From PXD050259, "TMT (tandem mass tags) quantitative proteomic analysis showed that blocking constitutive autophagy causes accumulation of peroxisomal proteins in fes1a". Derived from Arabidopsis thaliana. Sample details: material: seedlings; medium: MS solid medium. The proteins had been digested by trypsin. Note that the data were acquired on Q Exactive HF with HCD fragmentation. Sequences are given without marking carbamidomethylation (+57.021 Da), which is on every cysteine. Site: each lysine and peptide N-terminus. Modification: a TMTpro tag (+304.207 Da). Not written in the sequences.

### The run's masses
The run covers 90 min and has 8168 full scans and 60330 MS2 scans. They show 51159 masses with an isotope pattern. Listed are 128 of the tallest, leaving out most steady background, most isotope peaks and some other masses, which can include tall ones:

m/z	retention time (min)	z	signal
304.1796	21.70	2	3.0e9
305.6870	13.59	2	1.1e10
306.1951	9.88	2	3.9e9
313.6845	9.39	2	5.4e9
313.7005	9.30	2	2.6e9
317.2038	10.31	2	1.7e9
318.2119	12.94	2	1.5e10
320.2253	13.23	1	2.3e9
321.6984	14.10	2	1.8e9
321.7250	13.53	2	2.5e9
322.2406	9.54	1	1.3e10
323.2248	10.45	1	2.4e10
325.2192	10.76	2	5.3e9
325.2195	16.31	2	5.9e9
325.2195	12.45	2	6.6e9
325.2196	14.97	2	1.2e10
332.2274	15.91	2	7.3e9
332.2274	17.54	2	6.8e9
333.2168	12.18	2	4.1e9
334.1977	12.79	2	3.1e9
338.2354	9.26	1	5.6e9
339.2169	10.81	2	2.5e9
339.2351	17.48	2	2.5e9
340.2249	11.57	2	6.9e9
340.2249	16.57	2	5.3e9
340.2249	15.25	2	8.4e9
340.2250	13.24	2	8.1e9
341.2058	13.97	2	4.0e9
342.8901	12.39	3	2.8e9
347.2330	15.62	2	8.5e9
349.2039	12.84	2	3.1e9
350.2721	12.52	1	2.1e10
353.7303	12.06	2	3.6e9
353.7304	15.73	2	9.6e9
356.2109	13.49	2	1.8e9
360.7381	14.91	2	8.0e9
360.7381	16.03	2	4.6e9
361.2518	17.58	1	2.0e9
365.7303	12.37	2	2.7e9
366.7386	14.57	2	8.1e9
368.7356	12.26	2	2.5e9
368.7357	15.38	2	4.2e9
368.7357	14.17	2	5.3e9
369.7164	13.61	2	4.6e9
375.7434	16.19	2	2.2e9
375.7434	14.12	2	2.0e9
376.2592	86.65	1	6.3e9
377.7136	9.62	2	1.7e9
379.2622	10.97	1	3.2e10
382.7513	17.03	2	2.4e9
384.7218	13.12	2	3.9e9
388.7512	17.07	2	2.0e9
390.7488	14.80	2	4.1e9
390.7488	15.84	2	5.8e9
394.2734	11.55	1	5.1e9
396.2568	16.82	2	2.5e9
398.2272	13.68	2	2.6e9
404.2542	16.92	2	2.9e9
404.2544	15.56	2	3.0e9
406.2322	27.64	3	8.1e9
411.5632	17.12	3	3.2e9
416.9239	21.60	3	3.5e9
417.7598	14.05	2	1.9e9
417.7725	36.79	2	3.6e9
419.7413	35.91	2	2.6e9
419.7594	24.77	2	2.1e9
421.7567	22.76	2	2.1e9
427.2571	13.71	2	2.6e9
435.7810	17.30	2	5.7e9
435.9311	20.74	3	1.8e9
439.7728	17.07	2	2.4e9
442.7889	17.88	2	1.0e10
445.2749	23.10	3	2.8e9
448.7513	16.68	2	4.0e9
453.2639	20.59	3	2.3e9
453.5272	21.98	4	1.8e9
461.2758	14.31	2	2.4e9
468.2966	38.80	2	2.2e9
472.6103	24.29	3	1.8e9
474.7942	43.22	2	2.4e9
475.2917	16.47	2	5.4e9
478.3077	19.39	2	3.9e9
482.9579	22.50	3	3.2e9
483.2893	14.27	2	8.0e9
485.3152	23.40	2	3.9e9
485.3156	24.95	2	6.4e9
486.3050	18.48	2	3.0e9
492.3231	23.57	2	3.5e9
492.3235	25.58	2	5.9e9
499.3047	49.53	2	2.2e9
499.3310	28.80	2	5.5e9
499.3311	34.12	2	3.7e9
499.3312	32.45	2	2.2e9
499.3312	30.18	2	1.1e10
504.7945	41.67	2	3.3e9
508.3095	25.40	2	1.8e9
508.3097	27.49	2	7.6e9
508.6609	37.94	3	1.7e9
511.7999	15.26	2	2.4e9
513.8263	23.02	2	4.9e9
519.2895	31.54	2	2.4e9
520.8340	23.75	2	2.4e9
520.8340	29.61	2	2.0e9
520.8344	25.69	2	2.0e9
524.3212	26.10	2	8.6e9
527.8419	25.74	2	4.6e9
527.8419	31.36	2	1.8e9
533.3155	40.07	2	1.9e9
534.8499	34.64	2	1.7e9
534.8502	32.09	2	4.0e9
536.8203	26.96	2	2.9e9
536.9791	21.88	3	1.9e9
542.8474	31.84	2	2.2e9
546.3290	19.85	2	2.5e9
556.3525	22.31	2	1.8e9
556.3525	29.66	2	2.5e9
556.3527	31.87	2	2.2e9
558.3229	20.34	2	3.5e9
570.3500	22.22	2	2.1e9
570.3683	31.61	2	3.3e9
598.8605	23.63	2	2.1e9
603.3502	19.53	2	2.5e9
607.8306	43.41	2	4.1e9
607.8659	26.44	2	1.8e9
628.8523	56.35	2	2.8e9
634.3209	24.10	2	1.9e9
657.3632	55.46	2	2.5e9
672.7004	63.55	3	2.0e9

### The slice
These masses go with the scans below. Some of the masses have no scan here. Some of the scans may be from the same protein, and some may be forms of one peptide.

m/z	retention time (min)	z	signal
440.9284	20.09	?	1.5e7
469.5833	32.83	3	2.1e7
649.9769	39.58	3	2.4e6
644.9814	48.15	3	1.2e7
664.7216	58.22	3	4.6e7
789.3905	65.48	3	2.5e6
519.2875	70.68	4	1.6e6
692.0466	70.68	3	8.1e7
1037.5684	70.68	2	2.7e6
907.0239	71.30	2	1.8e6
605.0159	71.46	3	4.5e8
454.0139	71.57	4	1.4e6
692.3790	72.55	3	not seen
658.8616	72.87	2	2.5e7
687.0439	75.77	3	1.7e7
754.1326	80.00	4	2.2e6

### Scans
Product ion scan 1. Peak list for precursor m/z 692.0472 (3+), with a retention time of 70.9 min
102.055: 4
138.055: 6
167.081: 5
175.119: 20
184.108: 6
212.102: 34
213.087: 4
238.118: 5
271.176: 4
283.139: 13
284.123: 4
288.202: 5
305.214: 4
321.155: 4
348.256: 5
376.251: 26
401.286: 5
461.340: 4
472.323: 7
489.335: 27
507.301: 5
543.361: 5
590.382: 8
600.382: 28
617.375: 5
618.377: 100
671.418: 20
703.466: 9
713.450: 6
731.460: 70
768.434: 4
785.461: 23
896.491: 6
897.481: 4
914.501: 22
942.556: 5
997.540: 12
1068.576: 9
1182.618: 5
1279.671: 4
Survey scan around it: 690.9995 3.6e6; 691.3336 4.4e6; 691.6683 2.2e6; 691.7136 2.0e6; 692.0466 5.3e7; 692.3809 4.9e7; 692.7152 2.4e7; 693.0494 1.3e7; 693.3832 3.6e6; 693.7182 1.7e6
Sequences that fit:
1. AIELPNAM(ox)ENAGAALIR, probability 99%
Protein: Chaperonin 60 subunit alpha 1, chloroplastic (CPN60A1, P21238)
Peak annotations:
175.119,y1
288.202,y2
401.286,y3
472.323,y4
543.361,y5
600.382,y6
671.418,y7
785.461,y8
914.501,y9
376.251,b1
489.335,b2
618.377,b3
731.460,b4
942.556,b6
271.176,y2-NH3
768.434,y8-NH3
896.491,y9-H2O
897.481,y9-NH3
997.540,y10-CH4SO
1068.576,y11-CH4SO
1182.618,y12-CH4SO
1279.671,y13-CH4SO
713.450,b4-H2O
348.256,a1
461.340,a2
590.382,a3
703.466,a4
184.108,PN-CO internal
212.102,PN internal
283.139,PNA internal
102.055,immonium E
305.214,tag ion

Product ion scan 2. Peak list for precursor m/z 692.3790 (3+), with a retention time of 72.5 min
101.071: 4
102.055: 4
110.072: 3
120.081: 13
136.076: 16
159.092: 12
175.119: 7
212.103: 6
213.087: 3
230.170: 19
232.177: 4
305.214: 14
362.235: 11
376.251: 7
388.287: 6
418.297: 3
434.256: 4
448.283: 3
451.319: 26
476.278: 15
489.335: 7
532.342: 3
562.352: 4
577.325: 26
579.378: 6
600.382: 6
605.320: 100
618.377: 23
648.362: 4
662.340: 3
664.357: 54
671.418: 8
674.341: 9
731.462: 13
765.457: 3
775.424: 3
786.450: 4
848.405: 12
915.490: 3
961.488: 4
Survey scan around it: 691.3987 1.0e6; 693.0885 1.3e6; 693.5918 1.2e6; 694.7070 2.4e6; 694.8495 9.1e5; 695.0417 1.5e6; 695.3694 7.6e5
Compared with scan 1, the neutral mass is about 1.00 Da heavier. The peaks in common include scan 1's b1, b2, b3, b4, y1, y6 and y7. Moved by the same mass: that scan's y8 to 786.450, y9 to 915.490.
Sequences that fit:
1. AIELPNAM(ox)EN(deam)AGAALIR, probability 98%
Protein: Chaperonin 60 subunit alpha 1, chloroplastic (CPN60A1, P21238)
Peak annotations:
175.119,y1
600.382,y6
671.418,y7
786.450,y8
915.490,y9
376.251,b1
489.335,b2
618.377,b3
731.462,b4
102.055,immonium E
305.214,tag ion

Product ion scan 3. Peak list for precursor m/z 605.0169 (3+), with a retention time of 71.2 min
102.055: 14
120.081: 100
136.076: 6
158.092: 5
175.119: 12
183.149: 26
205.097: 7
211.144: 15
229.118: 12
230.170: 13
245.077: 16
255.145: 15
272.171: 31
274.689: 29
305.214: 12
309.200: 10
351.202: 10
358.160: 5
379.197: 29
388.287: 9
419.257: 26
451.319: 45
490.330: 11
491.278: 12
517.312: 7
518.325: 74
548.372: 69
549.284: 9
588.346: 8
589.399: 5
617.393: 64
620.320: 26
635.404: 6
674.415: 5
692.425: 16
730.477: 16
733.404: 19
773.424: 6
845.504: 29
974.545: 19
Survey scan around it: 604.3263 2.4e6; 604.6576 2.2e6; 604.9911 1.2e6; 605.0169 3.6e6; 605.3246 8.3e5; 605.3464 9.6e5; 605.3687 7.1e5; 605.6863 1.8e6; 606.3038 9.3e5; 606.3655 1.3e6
Sequences that fit:
1. NVVLDEFGSPK, probability 99%
Protein: Chaperonin 60 subunit alpha 1, chloroplastic (CPN60A1, P21238)
Peak annotations:
451.319,y1
548.372,y2
274.689,y2(2+)
635.404,y3
692.425,y4
419.257,b1
518.325,b2
617.393,b3
730.477,b4
845.504,b5
974.545,b6
309.200,y3-H2O(2+)
674.415,y4-H2O
490.330,a2
589.399,a3
205.097,FG internal
229.118,LD internal
245.077,DE internal
358.160,LDE internal
102.055,immonium E
120.081,immonium F
305.214,tag ion
Another precursor seems to contribute: DEALFSANAAALASR [z=3] - y1 175.119, y5 517.312, b2 549.284, y6 588.346, b3 620.320, b4 733.404, y8 773.424

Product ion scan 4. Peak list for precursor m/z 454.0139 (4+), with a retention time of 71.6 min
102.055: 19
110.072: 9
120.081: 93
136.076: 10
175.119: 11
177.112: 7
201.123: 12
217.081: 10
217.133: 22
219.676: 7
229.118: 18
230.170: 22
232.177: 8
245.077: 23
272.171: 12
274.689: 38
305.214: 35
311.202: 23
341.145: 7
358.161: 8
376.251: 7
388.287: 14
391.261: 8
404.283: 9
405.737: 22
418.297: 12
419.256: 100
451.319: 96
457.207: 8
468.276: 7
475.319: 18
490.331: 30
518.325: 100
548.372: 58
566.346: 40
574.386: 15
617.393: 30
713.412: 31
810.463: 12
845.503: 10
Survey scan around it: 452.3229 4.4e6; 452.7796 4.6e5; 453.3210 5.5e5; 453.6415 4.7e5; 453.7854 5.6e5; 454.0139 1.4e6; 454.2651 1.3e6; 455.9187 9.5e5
Same neutral mass as scan 3, at another charge and at about the same time. The peaks in common include scan 3's b1, b2, b3, b5, y1, y2 and y2(2+).
Sequences that fit:
1. NVVLDEFGSPK, probability 99%
Protein: Chaperonin 60 subunit alpha 1, chloroplastic (CPN60A1, P21238)
Peak annotations:
451.319,y1
548.372,y2
274.689,y2(2+)
419.256,b1
518.325,b2
617.393,b3
845.503,b5
391.261,a1
490.331,a2
201.123,LD-CO internal
217.081,DE-CO internal
229.118,LD internal
245.077,DE internal
358.161,LDE internal
102.055,immonium E
120.081,immonium F
305.214,tag ion

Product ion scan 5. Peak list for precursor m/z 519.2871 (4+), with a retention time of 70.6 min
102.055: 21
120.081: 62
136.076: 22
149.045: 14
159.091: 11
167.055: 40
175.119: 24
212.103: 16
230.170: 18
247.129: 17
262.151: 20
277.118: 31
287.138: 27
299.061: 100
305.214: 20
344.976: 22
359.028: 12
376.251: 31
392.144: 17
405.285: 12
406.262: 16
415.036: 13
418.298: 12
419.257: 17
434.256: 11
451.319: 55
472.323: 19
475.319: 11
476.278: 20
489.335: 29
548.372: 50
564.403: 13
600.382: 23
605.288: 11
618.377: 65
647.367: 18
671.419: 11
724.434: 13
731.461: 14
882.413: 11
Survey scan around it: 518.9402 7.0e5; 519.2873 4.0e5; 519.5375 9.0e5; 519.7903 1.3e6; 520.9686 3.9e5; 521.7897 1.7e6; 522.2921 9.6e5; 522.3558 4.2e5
Same neutral mass as scan 1, at another charge and at about the same time. Recurring here: scan 1's b1, b2, b3, b4, y1, y4, y6 and y7.
Sequences that fit:
1. AIELPNAM(ox)ENAGAALIR, probability 99%
Protein: Chaperonin 60 subunit alpha 1, chloroplastic (CPN60A1, P21238)
Peak annotations:
175.119,y1
472.323,y4
600.382,y6
671.419,y7
376.251,b1
489.335,b2
618.377,b3
731.461,b4
102.055,immonium E
305.214,tag ion

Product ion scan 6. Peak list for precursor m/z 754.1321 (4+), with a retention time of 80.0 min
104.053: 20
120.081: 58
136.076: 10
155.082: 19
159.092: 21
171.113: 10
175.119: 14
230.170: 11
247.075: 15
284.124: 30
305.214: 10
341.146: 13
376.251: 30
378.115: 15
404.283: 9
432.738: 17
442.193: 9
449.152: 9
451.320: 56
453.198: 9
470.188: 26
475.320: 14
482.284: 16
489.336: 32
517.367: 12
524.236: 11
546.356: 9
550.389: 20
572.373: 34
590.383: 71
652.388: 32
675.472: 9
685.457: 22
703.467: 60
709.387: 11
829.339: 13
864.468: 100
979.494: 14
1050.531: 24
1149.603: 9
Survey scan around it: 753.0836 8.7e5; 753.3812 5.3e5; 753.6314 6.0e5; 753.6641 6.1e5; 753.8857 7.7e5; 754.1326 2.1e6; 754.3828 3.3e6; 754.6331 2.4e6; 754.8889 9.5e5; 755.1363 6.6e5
Sequences that fit:
1. AITLPGEGEIMDMMAVADPDAVHAVR, probability 90%
Protein: Puromycin-sensitive aminopeptidase (MPA1, Q8H0S9)
Peak annotations:
175.119,y1
482.284,y4
652.388,y6
864.468,y8
432.738,y8(2+)
979.494,y9
1050.531,y10
1149.603,y11
376.251,b1
489.336,b2
590.383,b3
703.467,b4
572.373,b3-H2O
685.457,b4-H2O
675.472,a4
155.082,PG internal
171.113,AV internal
247.075,MD internal
284.124,PGE internal
341.146,PGEG internal
378.115,MDM internal
449.152,DMMA internal
470.188,PGEGE internal
104.053,immonium M
305.214,tag ion

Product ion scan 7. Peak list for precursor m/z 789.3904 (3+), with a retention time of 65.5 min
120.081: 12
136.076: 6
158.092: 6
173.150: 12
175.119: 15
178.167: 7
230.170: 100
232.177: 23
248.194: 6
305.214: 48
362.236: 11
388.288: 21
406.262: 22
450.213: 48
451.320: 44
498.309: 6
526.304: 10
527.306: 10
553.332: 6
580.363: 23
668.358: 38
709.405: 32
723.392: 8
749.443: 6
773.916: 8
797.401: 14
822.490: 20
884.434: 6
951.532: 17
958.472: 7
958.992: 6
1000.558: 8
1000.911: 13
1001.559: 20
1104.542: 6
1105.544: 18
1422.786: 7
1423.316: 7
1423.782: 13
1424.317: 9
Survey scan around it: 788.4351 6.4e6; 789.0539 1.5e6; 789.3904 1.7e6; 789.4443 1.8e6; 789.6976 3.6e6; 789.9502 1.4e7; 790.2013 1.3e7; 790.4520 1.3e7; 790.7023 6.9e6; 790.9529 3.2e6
Sequences that fit:
1. EGLTVFRDQEFSSDMGSR isolated at M+1, probability 40%
2. other, probability 60%
Protein: Puromycin-sensitive aminopeptidase (MPA1, Q8H0S9), if the peptide is right
Peak annotations:
175.119,y1
450.213,y4
951.532,b6
958.472,b14(2+)
158.092,y1-NH3
406.262,a1
120.081,immonium F
305.214,tag ion

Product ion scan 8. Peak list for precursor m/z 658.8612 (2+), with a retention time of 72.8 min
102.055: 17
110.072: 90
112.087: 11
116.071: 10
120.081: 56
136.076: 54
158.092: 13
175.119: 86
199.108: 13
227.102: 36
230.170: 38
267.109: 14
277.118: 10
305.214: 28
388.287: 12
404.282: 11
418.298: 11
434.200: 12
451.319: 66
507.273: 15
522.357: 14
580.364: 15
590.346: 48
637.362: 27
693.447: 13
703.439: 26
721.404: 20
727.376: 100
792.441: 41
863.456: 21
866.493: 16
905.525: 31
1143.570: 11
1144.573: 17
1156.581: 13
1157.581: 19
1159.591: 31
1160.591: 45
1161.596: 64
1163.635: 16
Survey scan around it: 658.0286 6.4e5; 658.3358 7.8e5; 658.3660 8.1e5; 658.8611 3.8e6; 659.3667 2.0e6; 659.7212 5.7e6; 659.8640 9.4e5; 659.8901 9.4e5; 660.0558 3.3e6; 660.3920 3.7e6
Sequences that fit:
1. GIDLYFER, probability 98%
Protein: Puromycin-sensitive aminopeptidase (MPA1, Q8H0S9)
Peak annotations:
175.119,y1
727.376,y5
590.346,b3
866.493,b5
158.092,y1-NH3
434.200,y3-NH3
102.055,immonium E
112.087,immonium R-NH3
120.081,immonium F
136.076,immonium Y
305.214,tag ion

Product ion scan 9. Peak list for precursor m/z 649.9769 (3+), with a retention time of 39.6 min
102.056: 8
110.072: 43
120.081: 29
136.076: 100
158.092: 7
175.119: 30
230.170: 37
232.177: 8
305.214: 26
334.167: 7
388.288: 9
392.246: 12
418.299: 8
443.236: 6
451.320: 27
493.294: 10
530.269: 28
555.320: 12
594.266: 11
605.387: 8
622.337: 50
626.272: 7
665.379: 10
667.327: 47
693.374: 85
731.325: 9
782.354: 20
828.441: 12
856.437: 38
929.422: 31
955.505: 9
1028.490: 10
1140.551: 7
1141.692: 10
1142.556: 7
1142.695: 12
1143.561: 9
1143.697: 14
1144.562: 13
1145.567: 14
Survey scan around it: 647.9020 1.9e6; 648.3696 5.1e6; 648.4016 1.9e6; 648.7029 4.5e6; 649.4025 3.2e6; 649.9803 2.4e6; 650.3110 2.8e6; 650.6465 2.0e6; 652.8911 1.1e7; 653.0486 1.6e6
Sequences that fit:
1. STEAYVFDHSNM(ox)AR, probability 99%
Protein: Puromycin-sensitive aminopeptidase (MPA1, Q8H0S9)
Peak annotations:
175.119,y1
594.266,y5
731.325,y6
392.246,b1
493.294,b2
622.337,b3
693.374,b4
856.437,b5
955.505,b6
158.092,y1-NH3
443.236,y4-CH4SO
530.269,y5-CH4SO
667.327,y6-CH4SO
782.354,y7-CH4SO
929.422,y8-CH4SO
1028.490,y9-CH4SO
665.379,a4
828.441,a5
102.056,immonium E
110.072,immonium H
120.081,immonium F
136.076,immonium Y
305.214,tag ion

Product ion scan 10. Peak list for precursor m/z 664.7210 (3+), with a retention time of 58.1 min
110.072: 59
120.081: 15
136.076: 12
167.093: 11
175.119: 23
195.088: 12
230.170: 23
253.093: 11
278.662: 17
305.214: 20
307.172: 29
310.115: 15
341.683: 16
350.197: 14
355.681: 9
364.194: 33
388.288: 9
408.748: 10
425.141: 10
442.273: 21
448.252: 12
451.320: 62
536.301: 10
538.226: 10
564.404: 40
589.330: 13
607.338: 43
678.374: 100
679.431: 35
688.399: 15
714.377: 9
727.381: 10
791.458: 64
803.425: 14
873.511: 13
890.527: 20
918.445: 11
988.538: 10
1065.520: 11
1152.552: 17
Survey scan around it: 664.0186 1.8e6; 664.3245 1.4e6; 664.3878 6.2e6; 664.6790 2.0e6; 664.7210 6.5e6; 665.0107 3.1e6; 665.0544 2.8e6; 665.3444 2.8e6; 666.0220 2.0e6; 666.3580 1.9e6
Sequences that fit:
1. GSSAALVLDGHDLK isolated at M+1, probability 99%
Protein: Puromycin-sensitive aminopeptidase (MPA1, Q8H0S9)
Peak annotations:
451.320,y1
564.404,y2
679.431,y3
408.748,y4(2+)
873.511,y5
988.538,y6
536.301,b3
607.338,b4
678.374,b5
791.458,b6
890.527,b7
714.377,b12(2+)
589.330,b4-H2O
167.093,GH-CO internal
195.088,GH internal
253.093,HD internal
310.115,DGH internal
425.141,DGHD internal
110.072,immonium H
305.214,tag ion

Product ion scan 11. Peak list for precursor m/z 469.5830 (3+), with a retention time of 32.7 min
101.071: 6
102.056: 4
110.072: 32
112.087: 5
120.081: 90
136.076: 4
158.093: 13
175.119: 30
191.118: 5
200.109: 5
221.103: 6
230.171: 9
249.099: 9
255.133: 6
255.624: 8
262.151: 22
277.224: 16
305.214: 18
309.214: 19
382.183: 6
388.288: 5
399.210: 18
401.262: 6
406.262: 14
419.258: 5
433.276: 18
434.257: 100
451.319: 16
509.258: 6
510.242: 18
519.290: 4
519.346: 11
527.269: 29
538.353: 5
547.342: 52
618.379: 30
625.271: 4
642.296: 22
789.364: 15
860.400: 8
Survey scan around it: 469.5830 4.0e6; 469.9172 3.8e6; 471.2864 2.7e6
Sequences that fit:
1. EIAFDQHSR, probability 99%
Protein: Chaperonin 60 subunit alpha 1, chloroplastic (CPN60A1, P21238)
Peak annotations:
175.119,y1
262.151,y2
399.210,y3
200.109,y3(2+)
527.269,y4
642.296,y5
789.364,y6
860.400,y7
434.257,b1
547.342,b2
618.379,b3
158.093,y1-NH3
382.183,y3-NH3
509.258,y4-H2O
510.242,y4-NH3
255.133,y4-H2O(2+)
255.624,y4-NH3(2+)
625.271,y5-NH3
406.262,a1
519.346,a2
101.071,immonium Q
102.056,immonium E
110.072,immonium H
112.087,immonium R-NH3
120.081,immonium F
305.214,tag ion

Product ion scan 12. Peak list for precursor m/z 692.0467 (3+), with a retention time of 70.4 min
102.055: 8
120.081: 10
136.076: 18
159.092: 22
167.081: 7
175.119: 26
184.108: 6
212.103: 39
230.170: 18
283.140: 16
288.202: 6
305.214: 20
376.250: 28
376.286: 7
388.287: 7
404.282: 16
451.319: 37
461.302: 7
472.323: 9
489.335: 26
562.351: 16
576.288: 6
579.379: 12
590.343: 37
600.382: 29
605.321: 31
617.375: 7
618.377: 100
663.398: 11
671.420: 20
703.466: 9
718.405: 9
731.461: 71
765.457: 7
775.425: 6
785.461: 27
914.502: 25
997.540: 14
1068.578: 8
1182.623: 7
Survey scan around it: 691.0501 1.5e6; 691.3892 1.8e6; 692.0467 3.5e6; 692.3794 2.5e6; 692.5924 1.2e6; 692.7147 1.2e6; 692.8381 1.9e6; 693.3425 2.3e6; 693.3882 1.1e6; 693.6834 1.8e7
The same neutral mass as scan 5, in a different charge state and at about the same time. The peaks in common include scan 5's b1, b2, b3, b4, y1, y4, y6 and y7.
Sequences that fit:
1. AIELPNAM(ox)ENAGAALIR, probability 99%
Protein: Chaperonin 60 subunit alpha 1, chloroplastic (CPN60A1, P21238)
Peak annotations:
175.119,y1
288.202,y2
472.323,y4
600.382,y6
671.420,y7
785.461,y8
914.502,y9
376.250,b1
489.335,b2
618.377,b3
731.461,b4
997.540,y10-CH4SO
1068.578,y11-CH4SO
1182.623,y12-CH4SO
703.466,a4
184.108,PN-CO internal
212.103,PN internal
283.140,PNA internal
102.055,immonium E
305.214,tag ion
Another precursor seems to contribute: GGADLGNGDTTCDSYTLWQK [z=4] - y1 451.319, y2 579.379, b4 605.321, b5 718.405, y3 765.457, b6 775.425

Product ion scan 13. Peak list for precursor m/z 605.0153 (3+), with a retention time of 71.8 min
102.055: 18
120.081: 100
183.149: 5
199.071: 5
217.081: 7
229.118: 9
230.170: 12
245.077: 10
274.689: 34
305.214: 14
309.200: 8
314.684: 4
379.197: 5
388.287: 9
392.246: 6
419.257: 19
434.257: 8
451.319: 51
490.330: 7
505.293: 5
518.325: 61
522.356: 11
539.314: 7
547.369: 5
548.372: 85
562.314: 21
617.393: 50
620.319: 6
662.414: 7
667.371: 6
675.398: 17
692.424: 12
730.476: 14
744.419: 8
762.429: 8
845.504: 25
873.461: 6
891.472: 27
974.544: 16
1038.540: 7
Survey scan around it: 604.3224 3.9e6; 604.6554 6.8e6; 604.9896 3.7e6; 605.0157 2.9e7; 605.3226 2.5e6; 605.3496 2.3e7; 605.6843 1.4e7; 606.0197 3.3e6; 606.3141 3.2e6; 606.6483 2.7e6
Same neutral mass as scan 4, in a different charge state and at about the same time. Recurring here: scan 4's b1, b2, b3, b5, y1, y2 and y2(2+).
Sequences that fit:
1. NVVLDEFGSPK, probability 99%
Protein: Chaperonin 60 subunit alpha 1, chloroplastic (CPN60A1, P21238)
Peak annotations:
451.319,y1
548.372,y2
274.689,y2(2+)
692.424,y4
419.257,b1
518.325,b2
617.393,b3
730.476,b4
845.504,b5
974.544,b6
309.200,y3-H2O(2+)
675.398,y4-NH3
490.330,a2
217.081,DE-CO internal
229.118,LD internal
245.077,DE internal
102.055,immonium E
120.081,immonium F
305.214,tag ion

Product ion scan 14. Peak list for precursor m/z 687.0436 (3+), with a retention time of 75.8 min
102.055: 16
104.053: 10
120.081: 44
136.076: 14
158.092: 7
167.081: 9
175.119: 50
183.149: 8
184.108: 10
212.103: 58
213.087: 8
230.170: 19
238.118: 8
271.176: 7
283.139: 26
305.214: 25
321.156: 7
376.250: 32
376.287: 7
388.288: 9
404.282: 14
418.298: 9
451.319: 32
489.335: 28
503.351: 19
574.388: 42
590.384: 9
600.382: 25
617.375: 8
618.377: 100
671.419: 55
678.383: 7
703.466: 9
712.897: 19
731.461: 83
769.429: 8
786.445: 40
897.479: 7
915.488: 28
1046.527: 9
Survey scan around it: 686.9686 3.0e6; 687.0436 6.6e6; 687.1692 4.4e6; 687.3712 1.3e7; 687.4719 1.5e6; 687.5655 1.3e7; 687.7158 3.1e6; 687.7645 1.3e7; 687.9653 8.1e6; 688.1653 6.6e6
Relative to scan 2, this peptide measures about 16.01 Da lighter. The peaks in common include that scan's b2, b3, b4, y1, y6, y7, y8 and y9.
Sequences that fit:
1. AIELPNAMEN(deam)AGAALIR, probability 99%
Protein: Chaperonin 60 subunit alpha 1, chloroplastic (CPN60A1, P21238)
Peak annotations:
175.119,y1
600.382,y6
671.419,y7
786.445,y8
915.488,y9
1046.527,y10
376.250,b1
489.335,b2
618.377,b3
731.461,b4
158.092,y1-NH3
271.176,y2-NH3
897.479,y9-H2O
590.384,a3
703.466,a4
184.108,PN-CO internal
212.103,PN internal
283.139,PNA internal
102.055,immonium E
104.053,immonium M
305.214,tag ion

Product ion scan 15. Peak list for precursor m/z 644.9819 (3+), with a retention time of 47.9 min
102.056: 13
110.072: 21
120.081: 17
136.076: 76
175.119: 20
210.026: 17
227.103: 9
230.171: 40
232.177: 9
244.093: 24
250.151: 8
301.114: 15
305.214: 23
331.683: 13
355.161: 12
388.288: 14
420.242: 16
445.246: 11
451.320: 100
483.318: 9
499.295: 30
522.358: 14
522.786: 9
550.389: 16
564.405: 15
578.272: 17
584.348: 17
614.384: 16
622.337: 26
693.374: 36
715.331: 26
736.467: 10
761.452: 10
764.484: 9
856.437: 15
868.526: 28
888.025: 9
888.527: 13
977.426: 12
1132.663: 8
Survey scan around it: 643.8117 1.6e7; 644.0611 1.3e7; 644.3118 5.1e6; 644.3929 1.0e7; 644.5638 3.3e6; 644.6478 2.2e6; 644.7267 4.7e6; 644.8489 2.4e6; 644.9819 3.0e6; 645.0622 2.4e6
Sequences that fit:
1. STEAYVFDHSNMAR isolated at M+1, probability 99%
Protein: Puromycin-sensitive aminopeptidase (MPA1, Q8H0S9)
Peak annotations:
175.119,y1
578.272,y5
715.331,y6
977.426,y8
622.337,b3
693.374,b4
856.437,b5
102.056,immonium E
110.072,immonium H
120.081,immonium F
136.076,immonium Y
305.214,tag ion

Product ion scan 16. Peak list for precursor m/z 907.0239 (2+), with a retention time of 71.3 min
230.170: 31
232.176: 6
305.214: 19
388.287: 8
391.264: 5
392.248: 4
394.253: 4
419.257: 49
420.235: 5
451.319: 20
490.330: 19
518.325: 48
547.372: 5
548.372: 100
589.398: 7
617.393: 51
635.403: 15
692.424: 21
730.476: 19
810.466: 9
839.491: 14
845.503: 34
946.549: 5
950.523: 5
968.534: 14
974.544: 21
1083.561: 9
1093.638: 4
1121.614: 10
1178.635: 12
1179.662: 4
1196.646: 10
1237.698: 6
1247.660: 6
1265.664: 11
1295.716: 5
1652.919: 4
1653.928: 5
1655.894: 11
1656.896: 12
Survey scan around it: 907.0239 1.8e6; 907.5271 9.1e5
Same neutral mass as scan 3, at another charge and at about the same time. Recurring here: that scan's b3, b4, b5, b6, y1, y2, y3 and y4.
Sequences that fit:
1. NVVLDEFGSPK, probability 99%
Protein: Chaperonin 60 subunit alpha 1, chloroplastic (CPN60A1, P21238)
Peak annotations:
451.319,y1
548.372,y2
635.403,y3
692.424,y4
839.491,y5
968.534,y6
1083.561,y7
1196.646,y8
1295.716,y9
419.257,b1
518.325,b2
617.393,b3
730.476,b4
845.503,b5
974.544,b6
1121.614,b7
1178.635,b8
1265.664,b9
950.523,y6-H2O
1247.660,b9-H2O
391.264,a1
490.330,a2
589.398,a3
946.549,a6
305.214,tag ion

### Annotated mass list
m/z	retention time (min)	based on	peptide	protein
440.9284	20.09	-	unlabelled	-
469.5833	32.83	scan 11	EIAFDQHSR	CPN60A1
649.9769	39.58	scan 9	STEAYVFDHSNM(ox)AR	MPA1
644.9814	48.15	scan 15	STEAYVFDHSNMAR isolated at M+1	MPA1
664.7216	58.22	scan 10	GSSAALVLDGHDLK isolated at M+1	MPA1
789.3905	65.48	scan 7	EGLTVFRDQEFSSDMGSR isolated at M+1 (only a guess)	MPA1, if the peptide is right
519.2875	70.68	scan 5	AIELPNAM(ox)ENAGAALIR	CPN60A1
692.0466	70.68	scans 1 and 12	AIELPNAM(ox)ENAGAALIR	CPN60A1
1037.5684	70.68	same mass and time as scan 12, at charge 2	AIELPNAM(ox)ENAGAALIR	CPN60A1
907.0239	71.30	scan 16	NVVLDEFGSPK	CPN60A1
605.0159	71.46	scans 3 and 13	NVVLDEFGSPK	CPN60A1
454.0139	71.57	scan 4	NVVLDEFGSPK	CPN60A1
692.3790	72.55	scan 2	AIELPNAM(ox)EN(deam)AGAALIR	CPN60A1
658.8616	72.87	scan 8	GIDLYFER	MPA1
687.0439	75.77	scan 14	AIELPNAMEN(deam)AGAALIR	CPN60A1
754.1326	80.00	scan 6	AITLPGEGEIMDMMAVADPDAVHAVR	MPA1

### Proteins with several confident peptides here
- Scans 1, 2, 3, 4, 5, 11, 12, 13, 14 and 16: 3 peptides of Chaperonin 60 subunit alpha 1, chloroplastic (CPN60A1, P21238). These scans cover residues 50-58, 82-92 and 103-119 of its 586 residues.
- Scans 6, 8, 9, 10 and 15: 4 peptides of Puromycin-sensitive aminopeptidase (MPA1, Q8H0S9). These scans cover residues 47-60, 407-414, 628-653 and 677-690 of its 883 residues. Scan 7 may belong here too.